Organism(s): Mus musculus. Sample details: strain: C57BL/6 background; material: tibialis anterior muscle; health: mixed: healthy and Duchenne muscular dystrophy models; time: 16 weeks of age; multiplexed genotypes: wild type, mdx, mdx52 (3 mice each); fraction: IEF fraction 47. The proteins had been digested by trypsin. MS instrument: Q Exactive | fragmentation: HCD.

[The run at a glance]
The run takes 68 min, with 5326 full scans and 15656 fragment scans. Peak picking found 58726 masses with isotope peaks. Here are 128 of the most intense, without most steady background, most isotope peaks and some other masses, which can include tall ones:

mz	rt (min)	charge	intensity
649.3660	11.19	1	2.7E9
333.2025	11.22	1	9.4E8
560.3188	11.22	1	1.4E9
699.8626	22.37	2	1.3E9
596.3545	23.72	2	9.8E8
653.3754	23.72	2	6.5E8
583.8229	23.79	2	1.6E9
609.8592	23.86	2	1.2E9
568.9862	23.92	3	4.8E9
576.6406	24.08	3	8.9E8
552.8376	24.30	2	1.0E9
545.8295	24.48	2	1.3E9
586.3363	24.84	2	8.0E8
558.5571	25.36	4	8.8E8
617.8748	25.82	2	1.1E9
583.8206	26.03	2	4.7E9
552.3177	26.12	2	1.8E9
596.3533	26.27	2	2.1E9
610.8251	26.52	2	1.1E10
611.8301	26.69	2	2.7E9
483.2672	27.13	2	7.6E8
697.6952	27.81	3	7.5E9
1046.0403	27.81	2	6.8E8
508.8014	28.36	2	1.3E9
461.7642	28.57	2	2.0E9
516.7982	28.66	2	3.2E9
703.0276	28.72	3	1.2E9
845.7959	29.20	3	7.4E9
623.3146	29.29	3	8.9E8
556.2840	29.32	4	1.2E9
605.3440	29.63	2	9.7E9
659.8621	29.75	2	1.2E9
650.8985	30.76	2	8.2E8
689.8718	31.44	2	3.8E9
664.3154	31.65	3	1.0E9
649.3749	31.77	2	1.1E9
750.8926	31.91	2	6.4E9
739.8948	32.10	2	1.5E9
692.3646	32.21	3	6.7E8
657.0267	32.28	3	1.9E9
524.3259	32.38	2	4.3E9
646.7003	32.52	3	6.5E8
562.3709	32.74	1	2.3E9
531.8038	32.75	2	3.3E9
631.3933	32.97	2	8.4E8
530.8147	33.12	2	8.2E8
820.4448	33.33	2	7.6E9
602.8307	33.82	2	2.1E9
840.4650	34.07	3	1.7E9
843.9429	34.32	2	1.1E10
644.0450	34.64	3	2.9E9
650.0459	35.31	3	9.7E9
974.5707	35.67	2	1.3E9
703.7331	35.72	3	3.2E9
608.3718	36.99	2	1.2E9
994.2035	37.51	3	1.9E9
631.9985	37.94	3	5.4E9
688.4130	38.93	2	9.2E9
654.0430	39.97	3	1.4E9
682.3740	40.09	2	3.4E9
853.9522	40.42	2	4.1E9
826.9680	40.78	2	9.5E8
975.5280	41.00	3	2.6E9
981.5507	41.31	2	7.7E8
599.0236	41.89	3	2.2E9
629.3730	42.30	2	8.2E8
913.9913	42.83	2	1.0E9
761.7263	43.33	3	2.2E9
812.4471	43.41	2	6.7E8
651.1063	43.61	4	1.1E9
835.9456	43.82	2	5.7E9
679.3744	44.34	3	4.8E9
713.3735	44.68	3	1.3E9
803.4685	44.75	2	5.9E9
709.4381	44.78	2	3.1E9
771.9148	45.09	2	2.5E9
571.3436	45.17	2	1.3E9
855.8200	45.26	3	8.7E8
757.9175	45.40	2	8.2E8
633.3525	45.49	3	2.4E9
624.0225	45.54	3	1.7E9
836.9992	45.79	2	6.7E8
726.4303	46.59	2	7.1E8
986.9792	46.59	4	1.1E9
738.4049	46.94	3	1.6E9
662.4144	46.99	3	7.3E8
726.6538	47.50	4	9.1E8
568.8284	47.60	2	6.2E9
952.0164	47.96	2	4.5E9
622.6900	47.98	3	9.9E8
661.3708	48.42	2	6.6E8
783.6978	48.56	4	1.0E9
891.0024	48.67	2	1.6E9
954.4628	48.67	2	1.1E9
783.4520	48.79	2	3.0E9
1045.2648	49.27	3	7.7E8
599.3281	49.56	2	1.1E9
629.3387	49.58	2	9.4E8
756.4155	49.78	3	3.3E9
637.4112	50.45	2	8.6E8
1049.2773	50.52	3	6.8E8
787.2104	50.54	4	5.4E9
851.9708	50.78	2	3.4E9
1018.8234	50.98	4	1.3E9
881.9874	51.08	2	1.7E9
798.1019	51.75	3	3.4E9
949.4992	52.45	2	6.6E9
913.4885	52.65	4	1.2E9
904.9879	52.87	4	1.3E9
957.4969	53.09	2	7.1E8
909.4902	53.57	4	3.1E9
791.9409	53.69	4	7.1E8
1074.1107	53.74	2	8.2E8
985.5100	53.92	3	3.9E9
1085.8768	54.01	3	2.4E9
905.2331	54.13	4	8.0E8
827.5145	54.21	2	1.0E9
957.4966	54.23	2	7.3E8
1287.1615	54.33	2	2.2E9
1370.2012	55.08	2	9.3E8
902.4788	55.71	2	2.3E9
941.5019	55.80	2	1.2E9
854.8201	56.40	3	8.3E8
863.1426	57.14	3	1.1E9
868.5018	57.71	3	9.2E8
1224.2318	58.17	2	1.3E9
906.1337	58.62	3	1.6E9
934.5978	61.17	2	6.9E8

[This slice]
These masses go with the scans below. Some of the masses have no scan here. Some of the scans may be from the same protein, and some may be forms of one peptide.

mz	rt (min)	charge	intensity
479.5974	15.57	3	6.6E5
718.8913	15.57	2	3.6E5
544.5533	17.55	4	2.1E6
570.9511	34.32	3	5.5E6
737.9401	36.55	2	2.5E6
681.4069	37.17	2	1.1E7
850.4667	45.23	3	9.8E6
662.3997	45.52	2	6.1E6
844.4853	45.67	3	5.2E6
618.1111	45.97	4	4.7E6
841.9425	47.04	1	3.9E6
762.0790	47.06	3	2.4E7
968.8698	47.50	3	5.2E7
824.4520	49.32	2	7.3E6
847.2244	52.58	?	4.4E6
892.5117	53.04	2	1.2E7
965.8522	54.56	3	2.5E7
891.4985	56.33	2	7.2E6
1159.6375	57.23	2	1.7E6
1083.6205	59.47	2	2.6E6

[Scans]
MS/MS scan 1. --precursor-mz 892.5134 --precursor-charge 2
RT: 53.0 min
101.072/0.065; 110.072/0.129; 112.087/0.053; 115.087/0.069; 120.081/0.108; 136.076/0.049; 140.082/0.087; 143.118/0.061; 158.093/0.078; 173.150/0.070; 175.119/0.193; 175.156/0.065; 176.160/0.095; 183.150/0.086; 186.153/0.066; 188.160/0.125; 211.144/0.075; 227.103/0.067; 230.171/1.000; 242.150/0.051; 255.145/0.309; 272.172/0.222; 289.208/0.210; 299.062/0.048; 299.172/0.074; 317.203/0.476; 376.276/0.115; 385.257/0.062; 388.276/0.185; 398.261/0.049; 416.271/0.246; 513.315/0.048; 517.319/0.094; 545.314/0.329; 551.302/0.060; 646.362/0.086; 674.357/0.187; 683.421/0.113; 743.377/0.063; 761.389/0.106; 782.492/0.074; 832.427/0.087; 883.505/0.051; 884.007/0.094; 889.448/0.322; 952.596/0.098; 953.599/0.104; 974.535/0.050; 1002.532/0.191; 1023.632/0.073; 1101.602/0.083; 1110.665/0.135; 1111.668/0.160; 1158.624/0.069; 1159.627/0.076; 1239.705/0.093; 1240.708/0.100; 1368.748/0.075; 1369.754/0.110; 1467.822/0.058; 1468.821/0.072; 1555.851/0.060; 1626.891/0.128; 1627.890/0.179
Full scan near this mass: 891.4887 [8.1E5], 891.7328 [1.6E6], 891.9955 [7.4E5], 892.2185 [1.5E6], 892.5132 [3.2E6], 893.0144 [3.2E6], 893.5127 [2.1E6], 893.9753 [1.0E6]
Likeliest peptide: [TMT6plex]-SVEESAGLVGLQLPR, confident, 99%
From: Protein FMC1 homolog (Fmc1, Q9CR13)
Peaks accounted for: 230.171 = cleaved tag, 317.203 = b1, 545.314 = b3, 889.448 = b7, 255.145 = y2-NH3, 416.271 = b2, 272.172 = y2, 289.208 = a1, 175.119 = y1, 1002.532 = b8, 674.357 = b4, 388.276 = a2, 1111.668 = y11 isotope, 1110.665 = y11, 683.421 = y6, 1369.754 = y13 isotope, 761.389 = b5, 953.599 = y9 isotope, 1240.708 = y12 isotope, 952.596 = y9, 884.007 = p-H2O++ isotope, 517.319 = a3, 1239.705 = y12, 832.427 = b6, 183.150 = int LP-CO, 646.362 = a4, 1101.602 = b9, 158.093 = y1-NH3, 1159.627 = b10 isotope, 1368.748 = y13, 211.144 = int LP, 299.172 = int GLQ, 782.492 = y7, 1023.632 = y10, 1468.821 = y14 isotope, 1158.624 = b10, 101.072 = Q immonium, 743.377 = b5-H2O, 385.257 = y3, 1467.822 = y14, 112.087 = R-NH3 immonium, 242.150 = int LQ, 883.505 = p-H2O++, 974.535 = a8, 398.261 = b2-H2O, 513.315 = y4

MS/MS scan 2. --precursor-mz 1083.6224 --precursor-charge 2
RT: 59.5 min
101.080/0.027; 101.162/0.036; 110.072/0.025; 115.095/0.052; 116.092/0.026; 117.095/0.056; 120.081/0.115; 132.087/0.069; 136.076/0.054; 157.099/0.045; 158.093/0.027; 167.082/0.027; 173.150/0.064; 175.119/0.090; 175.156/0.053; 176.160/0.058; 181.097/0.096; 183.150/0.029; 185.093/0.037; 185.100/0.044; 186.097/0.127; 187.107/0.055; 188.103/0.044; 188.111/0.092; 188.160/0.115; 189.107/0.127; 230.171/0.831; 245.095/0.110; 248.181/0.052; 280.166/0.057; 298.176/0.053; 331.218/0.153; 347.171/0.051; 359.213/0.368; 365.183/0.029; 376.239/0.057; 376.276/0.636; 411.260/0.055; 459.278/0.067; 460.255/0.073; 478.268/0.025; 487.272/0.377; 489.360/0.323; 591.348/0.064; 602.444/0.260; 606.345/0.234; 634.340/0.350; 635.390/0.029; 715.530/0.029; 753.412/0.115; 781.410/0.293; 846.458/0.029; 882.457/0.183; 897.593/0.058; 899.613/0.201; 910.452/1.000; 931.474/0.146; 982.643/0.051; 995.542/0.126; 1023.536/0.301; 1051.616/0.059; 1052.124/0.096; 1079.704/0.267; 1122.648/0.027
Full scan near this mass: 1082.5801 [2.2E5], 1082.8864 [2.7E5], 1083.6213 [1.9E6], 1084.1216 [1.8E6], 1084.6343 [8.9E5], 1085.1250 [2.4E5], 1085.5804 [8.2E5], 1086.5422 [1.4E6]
Likeliest peptide: [TMT6plex]-EQFFEIPM[Oxidation]PSIILK[TMT6plex], confident, 99%
From: Lysophospholipase D GDPD1 (Gdpd1, Q9CRY7)
Peaks accounted for: 910.452 = b5, 230.171 = cleaved tag, 376.276 = y1, 487.272 = b2, 359.213 = b1, 634.340 = b3, 489.360 = y2, 1023.536 = b6, 781.410 = b4, 1079.704 = y8-CH4SO, 602.444 = y3, 606.345 = a3, 899.613 = y6, 882.457 = a5, 331.218 = a1, 995.542 = a6, 120.081 = F immonium, 753.412 = a4, 245.095 = int PM[Oxidation], 1052.124 = p-CH4SO++ isotope, 459.278 = a2, 1051.616 = p-CH4SO++, 280.166 = int PSI-H2O, 411.260 = int PSII, 298.176 = int PSI, 157.099 = int PS-CO, 185.093 = int PS, 715.530 = y4, 167.082 = int PS-H2O

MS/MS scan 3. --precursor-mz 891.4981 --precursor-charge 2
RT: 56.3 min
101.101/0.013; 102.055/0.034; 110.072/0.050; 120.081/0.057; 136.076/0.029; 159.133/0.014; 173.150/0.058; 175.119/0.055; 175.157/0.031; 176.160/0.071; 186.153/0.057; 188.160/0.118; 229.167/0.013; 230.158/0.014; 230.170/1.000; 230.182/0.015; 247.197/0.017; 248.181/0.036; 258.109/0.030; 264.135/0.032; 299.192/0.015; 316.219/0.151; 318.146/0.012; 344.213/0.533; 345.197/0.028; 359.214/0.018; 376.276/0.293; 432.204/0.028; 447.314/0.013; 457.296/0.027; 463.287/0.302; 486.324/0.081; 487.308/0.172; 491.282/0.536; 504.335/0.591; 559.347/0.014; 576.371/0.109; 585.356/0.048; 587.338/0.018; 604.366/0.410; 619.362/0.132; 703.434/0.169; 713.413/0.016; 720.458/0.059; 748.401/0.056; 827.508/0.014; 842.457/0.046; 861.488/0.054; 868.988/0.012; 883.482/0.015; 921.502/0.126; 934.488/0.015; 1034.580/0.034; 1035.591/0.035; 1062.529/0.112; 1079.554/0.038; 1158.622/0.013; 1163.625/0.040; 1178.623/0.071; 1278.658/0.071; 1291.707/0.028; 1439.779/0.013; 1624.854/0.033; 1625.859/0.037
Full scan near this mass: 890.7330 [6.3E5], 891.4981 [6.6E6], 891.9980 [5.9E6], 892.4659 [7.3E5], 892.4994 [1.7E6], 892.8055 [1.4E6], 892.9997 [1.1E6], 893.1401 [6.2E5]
Likeliest peptide: [TMT6plex]-NFIVW[Dioxidation]LEDQK[TMT6plex], fairly confident, 90%
From: RNA transcription, translation and transport factor protein (RTRAF, Q9CQE8)
Peaks accounted for: 230.170 = cleaved tag, 504.335 = y2, 491.282 = b2, 344.213 = b1, 604.366 = b3, 463.287 = a2, 376.276 = y1, 487.308 = y2-NH3, 703.434 = b4, 316.219 = a1, 619.362 = y3, 921.502 = b5, 1062.529 = y6-NH3, 576.371 = a3, 486.324 = y2-H2O, 1278.658 = b8, 1178.623 = y7, 120.081 = F immonium, 748.401 = y4, 861.488 = y5, 1163.625 = b7, 1079.554 = y6, 1035.591 = b6 isotope, 102.055 = E immonium, 1034.580 = b6, 1291.707 = y8, 587.338 = b3-NH3, 318.146 = int VW[Dioxidation]

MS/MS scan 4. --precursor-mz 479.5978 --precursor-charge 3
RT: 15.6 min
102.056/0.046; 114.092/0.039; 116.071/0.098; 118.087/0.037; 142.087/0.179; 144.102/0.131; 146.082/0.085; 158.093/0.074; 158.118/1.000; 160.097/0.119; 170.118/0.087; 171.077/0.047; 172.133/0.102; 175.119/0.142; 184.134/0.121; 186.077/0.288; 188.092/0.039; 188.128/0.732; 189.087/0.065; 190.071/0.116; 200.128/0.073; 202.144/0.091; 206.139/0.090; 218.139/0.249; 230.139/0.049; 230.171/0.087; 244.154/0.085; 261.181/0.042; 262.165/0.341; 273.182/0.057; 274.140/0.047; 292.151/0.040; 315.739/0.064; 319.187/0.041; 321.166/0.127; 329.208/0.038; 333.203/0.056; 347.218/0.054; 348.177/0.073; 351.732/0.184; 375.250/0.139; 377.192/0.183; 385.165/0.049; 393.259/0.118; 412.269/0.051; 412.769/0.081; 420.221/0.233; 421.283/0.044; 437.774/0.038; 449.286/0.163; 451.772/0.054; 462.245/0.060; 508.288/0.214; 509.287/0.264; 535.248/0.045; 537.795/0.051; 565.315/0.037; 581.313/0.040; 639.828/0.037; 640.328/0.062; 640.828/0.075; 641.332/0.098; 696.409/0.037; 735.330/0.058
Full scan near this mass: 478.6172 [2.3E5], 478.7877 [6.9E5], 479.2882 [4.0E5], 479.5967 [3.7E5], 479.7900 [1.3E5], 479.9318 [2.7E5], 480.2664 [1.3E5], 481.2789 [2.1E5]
Likeliest peptide: [TMT6plex]-K[TMT6plex]DAEDGSTR, fairly confident, 90%
From: Transforming, acidic coiled-coil containing protein 2 (Tacc2, E9Q8T1)
Peaks accounted for: 509.287 = b5++, 420.221 = y4, 351.732 = b2++, 175.119 = y1, 230.171 = cleaved tag, 158.093 = y1-NH3, 735.330 = y7, 451.772 = b4++, 537.795 = b6++, 102.056 = E immonium, 535.248 = y5, 581.313 = b7++

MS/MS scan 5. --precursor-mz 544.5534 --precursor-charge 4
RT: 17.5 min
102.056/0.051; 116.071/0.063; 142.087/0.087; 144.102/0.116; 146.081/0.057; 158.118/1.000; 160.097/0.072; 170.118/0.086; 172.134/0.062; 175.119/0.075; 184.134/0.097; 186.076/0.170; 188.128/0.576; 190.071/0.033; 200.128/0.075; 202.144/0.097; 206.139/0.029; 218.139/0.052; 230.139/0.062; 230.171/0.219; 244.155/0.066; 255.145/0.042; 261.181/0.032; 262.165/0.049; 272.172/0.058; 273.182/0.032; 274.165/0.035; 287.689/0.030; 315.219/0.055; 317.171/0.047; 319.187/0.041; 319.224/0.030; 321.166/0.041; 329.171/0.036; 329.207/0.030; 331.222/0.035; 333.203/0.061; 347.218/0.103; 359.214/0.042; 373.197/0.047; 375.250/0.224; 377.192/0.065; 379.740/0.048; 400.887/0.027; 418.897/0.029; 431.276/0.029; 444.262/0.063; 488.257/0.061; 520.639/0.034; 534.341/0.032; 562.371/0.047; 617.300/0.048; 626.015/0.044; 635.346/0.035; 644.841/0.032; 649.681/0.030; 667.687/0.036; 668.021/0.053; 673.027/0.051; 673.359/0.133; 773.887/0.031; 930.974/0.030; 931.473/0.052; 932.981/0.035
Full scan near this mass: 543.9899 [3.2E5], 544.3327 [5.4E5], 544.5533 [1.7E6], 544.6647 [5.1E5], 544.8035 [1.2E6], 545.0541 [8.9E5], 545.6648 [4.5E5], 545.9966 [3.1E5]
Likeliest peptide: [TMT6plex]-EEEGQK[TMT6plex]EEEK[TMT6plex]PR, fairly confident, 90%
From: PC4 and SFRS1-interacting protein (Psip1, Q99JF8)
Peaks accounted for: 230.171 = cleaved tag, 175.119 = y1, 444.262 = y5++, 488.257 = b2, 272.172 = y2, 315.219 = y3++, 102.056 = E immonium, 379.740 = y4++, 617.300 = b3, 255.145 = y2-NH3, 359.214 = b1, 635.346 = b10+++, 331.222 = a1, 644.841 = b7++, 773.887 = b9++

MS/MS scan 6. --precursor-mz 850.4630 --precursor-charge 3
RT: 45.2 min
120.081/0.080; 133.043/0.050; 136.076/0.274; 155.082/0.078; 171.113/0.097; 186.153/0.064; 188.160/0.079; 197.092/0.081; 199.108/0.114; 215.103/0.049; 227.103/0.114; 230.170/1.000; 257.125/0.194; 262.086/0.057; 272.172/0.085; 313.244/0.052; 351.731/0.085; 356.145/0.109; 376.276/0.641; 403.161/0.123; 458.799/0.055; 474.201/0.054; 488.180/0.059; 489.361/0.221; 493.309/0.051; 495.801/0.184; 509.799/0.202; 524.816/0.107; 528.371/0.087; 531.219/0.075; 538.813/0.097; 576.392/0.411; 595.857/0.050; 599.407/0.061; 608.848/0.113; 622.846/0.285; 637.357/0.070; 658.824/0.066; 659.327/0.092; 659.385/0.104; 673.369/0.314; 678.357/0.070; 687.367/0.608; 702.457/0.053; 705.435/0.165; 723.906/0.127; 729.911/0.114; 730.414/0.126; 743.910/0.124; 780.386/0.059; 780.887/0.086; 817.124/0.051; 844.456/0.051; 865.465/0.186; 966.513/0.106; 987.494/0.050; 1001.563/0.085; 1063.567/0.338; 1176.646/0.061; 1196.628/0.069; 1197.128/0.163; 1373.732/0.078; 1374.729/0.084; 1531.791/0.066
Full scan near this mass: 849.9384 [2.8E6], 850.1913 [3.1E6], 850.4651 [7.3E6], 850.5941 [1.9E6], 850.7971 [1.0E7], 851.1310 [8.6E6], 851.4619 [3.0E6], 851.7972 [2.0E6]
Likeliest peptide: [TMT6plex]-RYAGLK[Succinyl]PEELPTC[Carbamidomethyl]ESLK[TMT6plex], fairly confident, 85%
From: Phosphoglycerate mutase 2 (Pgam2, O70250)
Peaks accounted for: 230.170 = cleaved tag, 376.276 = y1, 687.367 = b9++, 576.392 = y3, 1063.567 = y7, 622.846 = b8++, 136.076 = Y immonium, 489.361 = y2, 509.799 = b6++, 865.465 = y5, 705.435 = y4, 743.910 = b10++, 227.103 = int PE, 199.108 = int PT, 356.145 = int PEE, 966.513 = y6, 659.385 = b4-H2O, 171.113 = int GL, 1001.563 = b6-NH3, 1374.729 = b9 isotope, 1373.732 = b9, 678.357 = b9-H2O++, 1531.791 = y11, 1176.646 = y8, 488.180 = int PTC[Carbamidomethyl]E, 262.086 = int TC[Carbamidomethyl], 844.456 = p-H2O+++, 133.043 = C(cam) immonium, 987.494 = b14++

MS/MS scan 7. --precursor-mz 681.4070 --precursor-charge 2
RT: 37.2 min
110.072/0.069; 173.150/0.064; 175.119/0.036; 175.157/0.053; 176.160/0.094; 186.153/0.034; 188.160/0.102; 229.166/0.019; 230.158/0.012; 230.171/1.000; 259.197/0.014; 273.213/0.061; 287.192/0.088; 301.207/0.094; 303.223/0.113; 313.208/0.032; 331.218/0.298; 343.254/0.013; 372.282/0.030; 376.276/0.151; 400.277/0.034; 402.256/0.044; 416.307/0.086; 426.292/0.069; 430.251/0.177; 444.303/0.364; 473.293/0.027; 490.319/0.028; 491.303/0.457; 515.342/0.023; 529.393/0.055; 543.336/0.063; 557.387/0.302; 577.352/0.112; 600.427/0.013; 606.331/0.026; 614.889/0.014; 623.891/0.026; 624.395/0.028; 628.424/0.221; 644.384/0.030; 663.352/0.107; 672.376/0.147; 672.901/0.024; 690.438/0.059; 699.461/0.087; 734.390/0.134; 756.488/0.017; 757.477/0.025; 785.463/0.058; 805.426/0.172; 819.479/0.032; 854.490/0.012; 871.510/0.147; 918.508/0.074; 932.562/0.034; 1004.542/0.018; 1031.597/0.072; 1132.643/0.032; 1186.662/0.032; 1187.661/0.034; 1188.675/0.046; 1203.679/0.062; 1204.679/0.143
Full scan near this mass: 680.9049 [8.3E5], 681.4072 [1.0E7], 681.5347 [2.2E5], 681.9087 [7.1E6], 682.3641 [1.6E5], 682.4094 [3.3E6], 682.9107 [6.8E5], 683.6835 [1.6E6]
Likeliest peptide: [TMT6plex]-AELEISNK[TMT6plex], confident, 99%
From: Sickle tail protein (Skt, A2AQ25)
Peaks accounted for: 230.171 = cleaved tag, 430.251 = b2, 376.276 = y1, 672.376 = b4, 577.352 = y3, 301.207 = b1, 543.336 = b3, 273.213 = a1, 690.438 = y4, 785.463 = b5, 402.256 = a2, 932.562 = y6, 819.479 = y5, 644.384 = a4, 490.319 = y2, 473.293 = y2-NH3, 515.342 = a3, 854.490 = b6-H2O

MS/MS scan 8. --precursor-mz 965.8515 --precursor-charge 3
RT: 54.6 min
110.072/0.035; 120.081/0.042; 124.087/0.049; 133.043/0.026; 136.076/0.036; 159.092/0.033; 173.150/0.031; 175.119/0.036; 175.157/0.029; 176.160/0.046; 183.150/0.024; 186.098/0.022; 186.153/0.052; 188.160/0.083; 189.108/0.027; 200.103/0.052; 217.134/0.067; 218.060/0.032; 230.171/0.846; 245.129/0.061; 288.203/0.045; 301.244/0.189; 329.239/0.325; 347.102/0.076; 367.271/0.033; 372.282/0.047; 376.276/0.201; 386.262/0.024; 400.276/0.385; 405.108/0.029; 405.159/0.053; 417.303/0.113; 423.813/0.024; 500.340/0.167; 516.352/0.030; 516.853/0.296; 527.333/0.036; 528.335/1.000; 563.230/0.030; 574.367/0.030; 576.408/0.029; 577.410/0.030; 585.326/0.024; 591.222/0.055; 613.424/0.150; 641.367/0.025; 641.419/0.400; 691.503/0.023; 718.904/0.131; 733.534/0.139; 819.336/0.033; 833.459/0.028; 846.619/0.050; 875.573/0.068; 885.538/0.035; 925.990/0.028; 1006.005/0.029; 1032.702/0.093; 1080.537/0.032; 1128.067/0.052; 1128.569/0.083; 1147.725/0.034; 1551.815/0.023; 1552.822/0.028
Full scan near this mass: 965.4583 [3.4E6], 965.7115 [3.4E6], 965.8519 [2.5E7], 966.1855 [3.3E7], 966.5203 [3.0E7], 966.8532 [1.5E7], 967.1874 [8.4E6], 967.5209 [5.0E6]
Likeliest peptide: [TMT6plex]-VAQIPFC[Carbamidomethyl]GEIDC[Carbamidomethyl]EDWIK[TMT6plex]K[TMT6plex], confident, 99%
From: Bifunctional glutamate/proline--tRNA ligase (Eprs1, Q8CGC7)
Peaks accounted for: 528.335 = b3, 230.171 = cleaved tag, 641.419 = b4, 400.276 = b2, 329.239 = b1, 516.853 = y4++, 376.276 = y1, 301.244 = a1, 500.340 = a3, 613.424 = a4, 733.534 = y2, 718.904 = y7++, 1032.702 = y4, 1128.569 = y14++ isotope, 347.102 = int C[Carbamidomethyl]GE, 217.134 = int PF-CO, 245.129 = int PF, 591.222 = int PFC[Carbamidomethyl]GE, 405.159 = int PFC[Carbamidomethyl], 1128.067 = y14++, 200.103 = int AQ, 846.619 = y3, 372.282 = a2, 120.081 = F immonium, 885.538 = b6, 1147.725 = y5, 367.271 = y2++, 159.092 = W immonium, 218.060 = int C[Carbamidomethyl]G, 574.367 = y5++, 405.108 = int DC[Carbamidomethyl]E, 1006.005 = y12++, 1552.822 = y8 isotope, 925.990 = y11++, 133.043 = C(cam) immonium, 423.813 = y3++, 1551.815 = y8

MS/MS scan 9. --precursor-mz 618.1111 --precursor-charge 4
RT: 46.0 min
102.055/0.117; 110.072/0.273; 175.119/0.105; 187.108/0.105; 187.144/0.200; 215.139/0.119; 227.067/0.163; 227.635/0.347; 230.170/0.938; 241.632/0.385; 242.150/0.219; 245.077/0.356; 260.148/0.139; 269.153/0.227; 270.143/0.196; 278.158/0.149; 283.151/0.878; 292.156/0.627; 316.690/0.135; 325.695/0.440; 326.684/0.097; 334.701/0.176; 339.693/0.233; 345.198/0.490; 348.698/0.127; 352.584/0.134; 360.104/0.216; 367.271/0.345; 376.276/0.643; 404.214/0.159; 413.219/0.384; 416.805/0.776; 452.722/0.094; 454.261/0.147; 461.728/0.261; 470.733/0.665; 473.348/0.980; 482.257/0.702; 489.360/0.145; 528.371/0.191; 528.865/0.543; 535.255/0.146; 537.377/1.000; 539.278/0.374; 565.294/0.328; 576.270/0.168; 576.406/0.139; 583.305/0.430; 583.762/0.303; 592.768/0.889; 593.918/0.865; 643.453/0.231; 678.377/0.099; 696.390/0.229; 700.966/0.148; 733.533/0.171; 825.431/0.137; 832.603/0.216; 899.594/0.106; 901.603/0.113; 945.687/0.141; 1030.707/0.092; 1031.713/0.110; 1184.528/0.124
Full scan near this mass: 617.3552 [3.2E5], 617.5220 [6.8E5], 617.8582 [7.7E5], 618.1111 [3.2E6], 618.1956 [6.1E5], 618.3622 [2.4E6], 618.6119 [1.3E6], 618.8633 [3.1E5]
Likeliest peptide: [TMT6plex]-DHTLEDEDVIQIVK[TMT6plex]K[TMT6plex], confident, 99%
From: Developmentally-regulated GTP-binding protein 1 (Drg1, P32233)
Peaks accounted for: 537.377 = y5++, 473.348 = y4++, 230.170 = cleaved tag, 592.768 = b8++, 283.151 = b3-H2O++, 593.918 = y6++, 416.805 = y3++, 482.257 = b2, 470.733 = b6++, 376.276 = y1, 292.156 = b3++, 528.865 = y5-NH3++, 345.198 = b1, 583.305 = b3, 241.632 = b2++, 413.219 = b5++, 245.077 = int ED, 367.271 = y2++, 565.294 = b3-H2O, 583.762 = b8-H2O++, 110.072 = H immonium, 461.728 = b6-H2O++, 339.693 = b4-H2O++, 643.453 = y7++, 696.390 = b4, 242.150 = int IQ, 360.104 = int DED, 832.603 = y3, 187.144 = int TL-CO, 733.533 = y2, 227.067 = int ED-H2O, 404.214 = b5-H2O++, 700.966 = y8++, 454.261 = a2, 535.255 = b7++, 945.687 = y4, 825.431 = b5, 348.698 = b4++, 1184.528 = b8, 215.139 = int TL, 102.055 = E immonium, 678.377 = b4-H2O

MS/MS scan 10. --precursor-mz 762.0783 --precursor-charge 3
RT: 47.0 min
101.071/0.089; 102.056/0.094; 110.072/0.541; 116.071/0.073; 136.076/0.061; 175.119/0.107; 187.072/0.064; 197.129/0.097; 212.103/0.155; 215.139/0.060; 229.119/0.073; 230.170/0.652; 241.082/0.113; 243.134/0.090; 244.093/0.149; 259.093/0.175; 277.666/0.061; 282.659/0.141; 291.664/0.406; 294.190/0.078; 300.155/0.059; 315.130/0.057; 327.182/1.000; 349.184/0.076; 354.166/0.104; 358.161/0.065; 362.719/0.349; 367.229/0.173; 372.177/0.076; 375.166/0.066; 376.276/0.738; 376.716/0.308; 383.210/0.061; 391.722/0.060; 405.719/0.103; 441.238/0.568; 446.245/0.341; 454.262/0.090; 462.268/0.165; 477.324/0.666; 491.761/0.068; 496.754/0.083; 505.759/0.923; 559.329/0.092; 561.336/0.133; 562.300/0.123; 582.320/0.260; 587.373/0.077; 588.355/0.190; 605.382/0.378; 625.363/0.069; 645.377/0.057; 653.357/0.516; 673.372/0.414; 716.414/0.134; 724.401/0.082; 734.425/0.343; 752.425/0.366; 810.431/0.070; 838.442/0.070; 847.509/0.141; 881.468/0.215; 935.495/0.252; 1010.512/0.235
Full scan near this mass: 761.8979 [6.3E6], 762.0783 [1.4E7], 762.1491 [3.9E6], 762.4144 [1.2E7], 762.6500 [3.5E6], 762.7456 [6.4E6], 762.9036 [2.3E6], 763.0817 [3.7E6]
Likeliest peptide: [TMT6plex]-HSQAVEELADQLEQTK[TMT6plex], confident, 99%
From: Myosin-9 (Myh9, Q8VDD5)
Peaks accounted for: 327.182 = b4++, 505.759 = b7++, 376.276 = y1, 477.324 = y2, 230.170 = cleaved tag, 441.238 = b6++, 110.072 = H immonium, 653.357 = b4, 291.664 = b3++, 605.382 = y3, 752.425 = b5, 734.425 = y4, 376.716 = b5++, 582.320 = b3, 1010.512 = b7, 881.468 = b6, 588.355 = y3-NH3, 259.093 = int EE, 367.229 = b1, 244.093 = int DQ, 282.659 = b3-H2O++, 847.509 = y5, 716.414 = y4-H2O, 562.300 = b8++, 241.082 = int EE-H2O, 354.166 = int EEL-H2O, 102.056 = E immonium, 243.134 = int EL, 454.262 = b2, 101.071 = Q immonium, 496.754 = b7-H2O++, 294.190 = y3-H2O++, 587.373 = y3-H2O, 372.177 = int EEL, 229.119 = int VE, 625.363 = a4, 358.161 = int VEE, 187.072 = int AD, 215.139 = int EL-CO, 300.155 = int AVE, 315.130 = int ADQ

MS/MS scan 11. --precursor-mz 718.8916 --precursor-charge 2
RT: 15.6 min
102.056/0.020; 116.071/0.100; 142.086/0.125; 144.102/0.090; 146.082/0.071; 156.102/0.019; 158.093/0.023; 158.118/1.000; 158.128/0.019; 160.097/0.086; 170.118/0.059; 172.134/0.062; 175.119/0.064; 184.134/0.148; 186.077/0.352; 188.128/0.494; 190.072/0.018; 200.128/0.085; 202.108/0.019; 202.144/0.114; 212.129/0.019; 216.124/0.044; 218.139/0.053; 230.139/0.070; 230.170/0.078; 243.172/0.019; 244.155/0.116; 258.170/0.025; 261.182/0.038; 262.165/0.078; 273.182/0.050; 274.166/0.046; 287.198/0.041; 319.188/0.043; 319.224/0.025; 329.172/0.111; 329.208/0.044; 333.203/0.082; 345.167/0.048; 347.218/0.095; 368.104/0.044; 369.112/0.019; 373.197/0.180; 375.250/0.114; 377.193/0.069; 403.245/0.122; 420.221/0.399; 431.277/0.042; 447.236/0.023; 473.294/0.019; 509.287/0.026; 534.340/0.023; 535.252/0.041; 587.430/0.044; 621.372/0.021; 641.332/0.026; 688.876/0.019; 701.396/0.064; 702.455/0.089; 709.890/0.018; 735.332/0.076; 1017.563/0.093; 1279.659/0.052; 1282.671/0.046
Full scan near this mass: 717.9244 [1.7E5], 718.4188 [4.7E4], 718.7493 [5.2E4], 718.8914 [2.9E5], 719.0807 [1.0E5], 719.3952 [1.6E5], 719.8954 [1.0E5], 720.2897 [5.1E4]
The same neutral mass as scan 4, in a different charge state and at about the same time. Recurring here: that scan's b5++, y1, y4, y5 and y7.
Likeliest peptide: [TMT6plex]-K[TMT6plex]DAEDGSTR, fairly confident, 95%
From: Transforming, acidic coiled-coil containing protein 2 (Tacc2, E9Q8T1)
Peaks accounted for: 420.221 = y4, 1017.563 = b5, 702.455 = b2, 230.170 = cleaved tag, 735.332 = y7, 175.119 = y1, 587.430 = b1, 535.252 = y5, 509.287 = b5++, 158.093 = y1-NH3, 102.056 = E immonium, 709.890 = p-H2O++

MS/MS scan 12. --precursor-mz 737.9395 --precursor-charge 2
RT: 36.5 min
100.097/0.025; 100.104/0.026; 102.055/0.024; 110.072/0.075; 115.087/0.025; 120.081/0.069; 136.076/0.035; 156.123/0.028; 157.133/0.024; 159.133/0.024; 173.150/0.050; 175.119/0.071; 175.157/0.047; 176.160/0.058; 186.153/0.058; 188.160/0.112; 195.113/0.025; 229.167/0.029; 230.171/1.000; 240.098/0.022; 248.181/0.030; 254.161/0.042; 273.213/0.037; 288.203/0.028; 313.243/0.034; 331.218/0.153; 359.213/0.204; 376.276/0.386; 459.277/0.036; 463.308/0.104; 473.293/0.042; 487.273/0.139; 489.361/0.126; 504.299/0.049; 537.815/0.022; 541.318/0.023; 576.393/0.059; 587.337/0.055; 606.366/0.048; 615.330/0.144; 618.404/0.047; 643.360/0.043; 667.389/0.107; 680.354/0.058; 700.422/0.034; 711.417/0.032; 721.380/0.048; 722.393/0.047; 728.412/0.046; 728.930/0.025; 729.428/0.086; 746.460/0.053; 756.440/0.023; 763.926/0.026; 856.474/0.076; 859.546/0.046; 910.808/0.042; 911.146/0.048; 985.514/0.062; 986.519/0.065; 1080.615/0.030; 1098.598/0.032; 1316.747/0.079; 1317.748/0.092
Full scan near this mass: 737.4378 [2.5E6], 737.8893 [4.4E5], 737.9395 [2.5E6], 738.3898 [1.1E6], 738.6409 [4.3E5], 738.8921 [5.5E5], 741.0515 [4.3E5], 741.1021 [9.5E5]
Likeliest peptide: [TMT6plex]-EQQLQELK[TMT6plex] picked at isotope +1, confident, 99%
From: RB1-inducible coiled-coil protein 1 (Rb1cc1, Q9ESK9)
Peaks accounted for: 230.171 = cleaved tag, 376.276 = y1, 359.213 = b1, 331.218 = a1, 615.330 = b3, 487.273 = b2, 489.361 = y2, 729.428 = y4-NH3, 856.474 = b5, 986.519 = b6 isotope, 985.514 = b6, 587.337 = a3, 746.460 = y4, 618.404 = y3, 859.546 = y5, 728.412 = b4, 459.277 = a2, 700.422 = a4, 1098.598 = b7, 728.930 = p-NH3++, 102.055 = E immonium

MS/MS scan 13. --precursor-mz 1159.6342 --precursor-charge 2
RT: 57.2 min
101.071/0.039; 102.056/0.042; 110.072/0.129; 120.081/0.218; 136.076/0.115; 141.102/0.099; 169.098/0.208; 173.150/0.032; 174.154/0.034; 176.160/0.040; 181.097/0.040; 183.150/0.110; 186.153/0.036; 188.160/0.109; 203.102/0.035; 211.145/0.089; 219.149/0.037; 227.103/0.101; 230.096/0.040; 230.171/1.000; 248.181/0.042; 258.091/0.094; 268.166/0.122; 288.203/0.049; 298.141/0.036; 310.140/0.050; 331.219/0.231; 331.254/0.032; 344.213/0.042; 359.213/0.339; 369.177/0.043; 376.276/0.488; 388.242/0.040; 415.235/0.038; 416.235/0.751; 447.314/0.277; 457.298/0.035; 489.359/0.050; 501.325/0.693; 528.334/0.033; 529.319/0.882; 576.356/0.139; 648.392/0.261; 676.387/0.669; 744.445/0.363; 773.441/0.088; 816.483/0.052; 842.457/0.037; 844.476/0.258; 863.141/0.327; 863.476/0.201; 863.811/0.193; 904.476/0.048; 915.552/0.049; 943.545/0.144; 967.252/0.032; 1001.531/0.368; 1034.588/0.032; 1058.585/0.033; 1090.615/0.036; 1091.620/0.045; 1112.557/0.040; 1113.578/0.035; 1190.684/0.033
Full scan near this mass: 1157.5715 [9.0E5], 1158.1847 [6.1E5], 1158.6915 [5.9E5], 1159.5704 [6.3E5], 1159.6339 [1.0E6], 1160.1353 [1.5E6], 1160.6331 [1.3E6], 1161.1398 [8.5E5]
Likeliest peptide: [TMT6plex]-EGIFPAVFVQPC[Carbamidomethyl]PAEAK[TMT6plex], confident, 99%
From: SH3 domain-containing protein 19 (Sh3d19, Q91X43)
Peaks accounted for: 230.171 = cleaved tag, 529.319 = b3, 416.235 = b2, 501.325 = a3, 676.387 = b4, 376.276 = y1, 1001.531 = y7, 744.445 = y5, 359.213 = b1, 447.314 = y2, 648.392 = a4, 844.476 = b6, 331.219 = a1, 120.081 = F immonium, 169.098 = int PA, 943.545 = b7, 576.356 = y3, 268.166 = int PAV, 141.102 = int PA-CO, 258.091 = int PC[Carbamidomethyl], 773.441 = b5, 816.483 = a6, 915.552 = a7, 904.476 = y6, 1091.620 = b8 isotope, 369.177 = int PAEA, 102.056 = E immonium, 230.096 = int PC[Carbamidomethyl]-CO, 388.242 = a2, 1112.557 = y8-NH3, 101.071 = Q immonium, 415.235 = int GIFP, 1090.615 = b8, 298.141 = int PAE

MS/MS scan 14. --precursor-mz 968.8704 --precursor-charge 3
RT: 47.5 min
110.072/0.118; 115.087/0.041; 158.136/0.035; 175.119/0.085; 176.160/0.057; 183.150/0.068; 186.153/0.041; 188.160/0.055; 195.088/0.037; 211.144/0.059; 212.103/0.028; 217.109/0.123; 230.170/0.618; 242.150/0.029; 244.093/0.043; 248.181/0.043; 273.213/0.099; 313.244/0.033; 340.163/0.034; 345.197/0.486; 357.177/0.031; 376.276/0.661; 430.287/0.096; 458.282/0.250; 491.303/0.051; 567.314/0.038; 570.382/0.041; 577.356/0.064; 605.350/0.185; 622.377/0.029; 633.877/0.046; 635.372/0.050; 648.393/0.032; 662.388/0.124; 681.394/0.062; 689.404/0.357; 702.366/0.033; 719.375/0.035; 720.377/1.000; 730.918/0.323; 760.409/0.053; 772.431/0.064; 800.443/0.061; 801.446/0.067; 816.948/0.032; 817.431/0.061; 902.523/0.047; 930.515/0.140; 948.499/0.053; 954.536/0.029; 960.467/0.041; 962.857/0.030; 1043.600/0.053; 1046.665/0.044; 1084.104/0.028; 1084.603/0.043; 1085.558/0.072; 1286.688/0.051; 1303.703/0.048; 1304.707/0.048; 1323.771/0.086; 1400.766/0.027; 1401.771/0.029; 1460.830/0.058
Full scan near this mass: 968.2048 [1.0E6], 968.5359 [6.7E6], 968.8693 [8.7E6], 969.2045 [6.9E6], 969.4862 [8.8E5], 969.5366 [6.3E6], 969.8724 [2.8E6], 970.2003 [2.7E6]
Likeliest peptide: [TMT6plex]-DLFDPIIQDRHGGYK[TMT6plex]PTDK[TMT6plex] picked at isotope +2, tentative, 60%; [TMT6plex]-DLFDPIIQ[Deamidated]DRHGGYK[TMT6plex]PTDK[TMT6plex] picked at isotope +1, doubtful, 30%
From: Creatine kinase M-type (Ckm, P07310)
Fragments explained for the leading candidate: 720.377 = b4, 376.276 = y1, 230.170 = cleaved tag, 345.197 = b1, 689.404 = y4, 730.918 = y9++, 458.282 = b2, 605.350 = b3, 930.515 = b6, 662.388 = y8++, 110.072 = H immonium, 430.287 = a2, 1323.771 = y8, 183.150 = int PI-CO, 577.356 = a3, 817.431 = b5, 211.144 = int PI, 1460.830 = y9, 1043.600 = b7, 491.303 = y2, 1286.688 = b9, 635.372 = int GGYK[TMT6plex], 902.523 = a6, 633.877 = y7++, 1046.665 = y5, 244.093 = int QD, 567.314 = int PIIQD, 195.088 = int HG, 702.366 = b4-H2O, 357.177 = int IQD, 242.150 = int IQ

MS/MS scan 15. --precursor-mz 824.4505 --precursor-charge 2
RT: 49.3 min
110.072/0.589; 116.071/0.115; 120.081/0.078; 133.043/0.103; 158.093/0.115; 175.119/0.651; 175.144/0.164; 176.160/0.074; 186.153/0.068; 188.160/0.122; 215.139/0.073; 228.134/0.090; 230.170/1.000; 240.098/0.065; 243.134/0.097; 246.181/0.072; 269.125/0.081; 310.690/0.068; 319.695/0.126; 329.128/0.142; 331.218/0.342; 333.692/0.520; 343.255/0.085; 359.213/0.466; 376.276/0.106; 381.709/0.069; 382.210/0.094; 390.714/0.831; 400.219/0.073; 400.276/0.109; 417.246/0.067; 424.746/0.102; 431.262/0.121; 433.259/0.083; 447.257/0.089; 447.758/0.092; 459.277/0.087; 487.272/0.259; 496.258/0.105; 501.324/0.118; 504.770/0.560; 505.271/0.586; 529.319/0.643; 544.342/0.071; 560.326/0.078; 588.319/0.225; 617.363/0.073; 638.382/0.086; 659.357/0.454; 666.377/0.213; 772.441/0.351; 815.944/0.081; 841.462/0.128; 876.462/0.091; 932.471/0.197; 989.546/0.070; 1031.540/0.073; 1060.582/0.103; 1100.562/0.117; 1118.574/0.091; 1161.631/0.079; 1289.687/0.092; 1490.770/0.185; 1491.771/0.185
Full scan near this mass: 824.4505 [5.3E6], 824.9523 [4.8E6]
Likeliest peptide: [TMT6plex]-EQTALC[Carbamidomethyl]VSILER, confident, 99%
From: 26S proteasome non-ATPase regulatory subunit 5 (Psmd5, Q8BJY1)
Peaks accounted for: 230.170 = cleaved tag, 175.119 = y1, 359.213 = b1, 659.357 = b4, 772.441 = b5, 331.218 = a1, 487.272 = b2, 588.319 = b3, 932.471 = b6, 1100.562 = b8-H2O, 158.093 = y1-NH3, 133.043 = C(cam) immonium, 1060.582 = y9, 1289.687 = y11, 1118.574 = b8, 876.462 = y7, 459.277 = a2, 815.944 = p-NH3++, 1161.631 = y10, 560.326 = a3, 1031.540 = b7, 617.363 = y5, 400.219 = y3-NH3, 989.546 = y8, 417.246 = y3

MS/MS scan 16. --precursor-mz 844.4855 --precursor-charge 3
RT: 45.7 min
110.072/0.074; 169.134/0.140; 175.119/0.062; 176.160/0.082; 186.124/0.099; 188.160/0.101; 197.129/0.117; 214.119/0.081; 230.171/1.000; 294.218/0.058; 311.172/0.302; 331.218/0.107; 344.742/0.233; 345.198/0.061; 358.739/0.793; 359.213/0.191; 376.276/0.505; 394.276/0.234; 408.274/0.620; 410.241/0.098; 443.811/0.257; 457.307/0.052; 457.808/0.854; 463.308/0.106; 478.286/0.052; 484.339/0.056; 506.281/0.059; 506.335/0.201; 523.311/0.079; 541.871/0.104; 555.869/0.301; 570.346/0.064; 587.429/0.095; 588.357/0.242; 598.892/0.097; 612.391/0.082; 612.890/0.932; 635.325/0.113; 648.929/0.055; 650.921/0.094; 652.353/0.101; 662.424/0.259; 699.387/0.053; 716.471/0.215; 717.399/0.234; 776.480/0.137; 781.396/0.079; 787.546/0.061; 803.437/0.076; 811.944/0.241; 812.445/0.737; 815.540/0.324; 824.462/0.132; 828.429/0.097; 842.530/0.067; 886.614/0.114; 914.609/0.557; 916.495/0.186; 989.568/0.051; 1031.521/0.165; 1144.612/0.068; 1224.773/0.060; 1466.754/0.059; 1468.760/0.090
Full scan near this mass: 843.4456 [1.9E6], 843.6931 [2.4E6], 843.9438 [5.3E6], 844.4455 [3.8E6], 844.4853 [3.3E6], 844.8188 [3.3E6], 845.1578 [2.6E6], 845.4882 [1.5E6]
Likeliest peptide: [TMT6plex]-K[TMT6plex]EVVPVNVLDAQEEM[Oxidation]K[TMT6plex], confident, 99%
From: Bifunctional glutamate/proline--tRNA ligase (Eprs1, Q8CGC7)
Peaks accounted for: 230.171 = cleaved tag, 612.890 = b7++, 457.808 = b4++, 358.739 = b2++, 408.274 = b3++, 914.609 = b4, 376.276 = y1, 815.540 = b3, 311.172 = int PVN, 555.869 = b6++, 662.424 = b8++, 588.357 = y3-CH4SO, 717.399 = y4-CH4SO, 716.471 = b2, 506.335 = b5++, 916.495 = y6-CH4SO, 1031.521 = y7-CH4SO, 169.134 = int VP-CO, 776.480 = b10++, 197.129 = int VP, 886.614 = a4, 635.325 = y3-NH3, 652.353 = y3, 186.124 = int VN-CO, 410.241 = int VPVN, 587.429 = b1, 214.119 = int VN, 781.396 = y4, 523.311 = y2, 1144.612 = y8-CH4SO, 787.546 = a3, 1224.773 = b7, 506.281 = y2-NH3, 294.218 = b1++

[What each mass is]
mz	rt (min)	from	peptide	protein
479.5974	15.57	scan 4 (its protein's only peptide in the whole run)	[TMT6plex]-K[TMT6plex]DAEDGSTR	Tacc2 (rests on one peptide)
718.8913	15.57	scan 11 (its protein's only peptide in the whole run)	[TMT6plex]-K[TMT6plex]DAEDGSTR	Tacc2 (rests on one peptide)
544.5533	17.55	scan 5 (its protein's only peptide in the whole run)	[TMT6plex]-EEEGQK[TMT6plex]EEEK[TMT6plex]PR	Psip1 (rests on one peptide)
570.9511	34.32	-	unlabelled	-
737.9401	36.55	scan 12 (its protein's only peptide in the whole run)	[TMT6plex]-EQQLQELK[TMT6plex] picked at isotope +1	Rb1cc1 (rests on one peptide)
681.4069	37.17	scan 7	[TMT6plex]-AELEISNK[TMT6plex]	Skt
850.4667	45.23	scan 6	[TMT6plex]-RYAGLK[Succinyl]PEELPTC[Carbamidomethyl]ESLK[TMT6plex]	Pgam2
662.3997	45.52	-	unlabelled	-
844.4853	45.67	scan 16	[TMT6plex]-K[TMT6plex]EVVPVNVLDAQEEM[Oxidation]K[TMT6plex]	Eprs1
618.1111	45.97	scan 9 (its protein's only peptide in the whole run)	[TMT6plex]-DHTLEDEDVIQIVK[TMT6plex]K[TMT6plex]	Drg1 (rests on one peptide)
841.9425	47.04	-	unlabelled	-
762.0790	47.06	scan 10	[TMT6plex]-HSQAVEELADQLEQTK[TMT6plex]	Myh9
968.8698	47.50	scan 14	[TMT6plex]-DLFDPIIQDRHGGYK[TMT6plex]PTDK[TMT6plex] picked at isotope +2 (uncertain)	Ckm
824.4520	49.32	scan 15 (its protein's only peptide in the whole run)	[TMT6plex]-EQTALC[Carbamidomethyl]VSILER	Psmd5 (rests on one peptide)
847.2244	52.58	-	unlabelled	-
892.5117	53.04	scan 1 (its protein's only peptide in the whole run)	[TMT6plex]-SVEESAGLVGLQLPR	Fmc1 (rests on one peptide)
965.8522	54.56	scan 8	[TMT6plex]-VAQIPFC[Carbamidomethyl]GEIDC[Carbamidomethyl]EDWIK[TMT6plex]K[TMT6plex]	Eprs1
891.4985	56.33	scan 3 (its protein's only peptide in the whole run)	[TMT6plex]-NFIVW[Dioxidation]LEDQK[TMT6plex]	RTRAF (rests on one peptide)
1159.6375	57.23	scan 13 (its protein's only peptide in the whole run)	[TMT6plex]-EGIFPAVFVQPC[Carbamidomethyl]PAEAK[TMT6plex]	Sh3d19 (rests on one peptide)
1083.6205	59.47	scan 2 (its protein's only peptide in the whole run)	[TMT6plex]-EQFFEIPM[Oxidation]PSIILK[TMT6plex]	Gdpd1 (rests on one peptide)

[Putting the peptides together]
- Scans 8 and 16: 2 peptides of Bifunctional glutamate/proline--tRNA ligase (Eprs1, Q8CGC7). These scans cover residues 513-528 and 1442-1459 of its 1512 residues.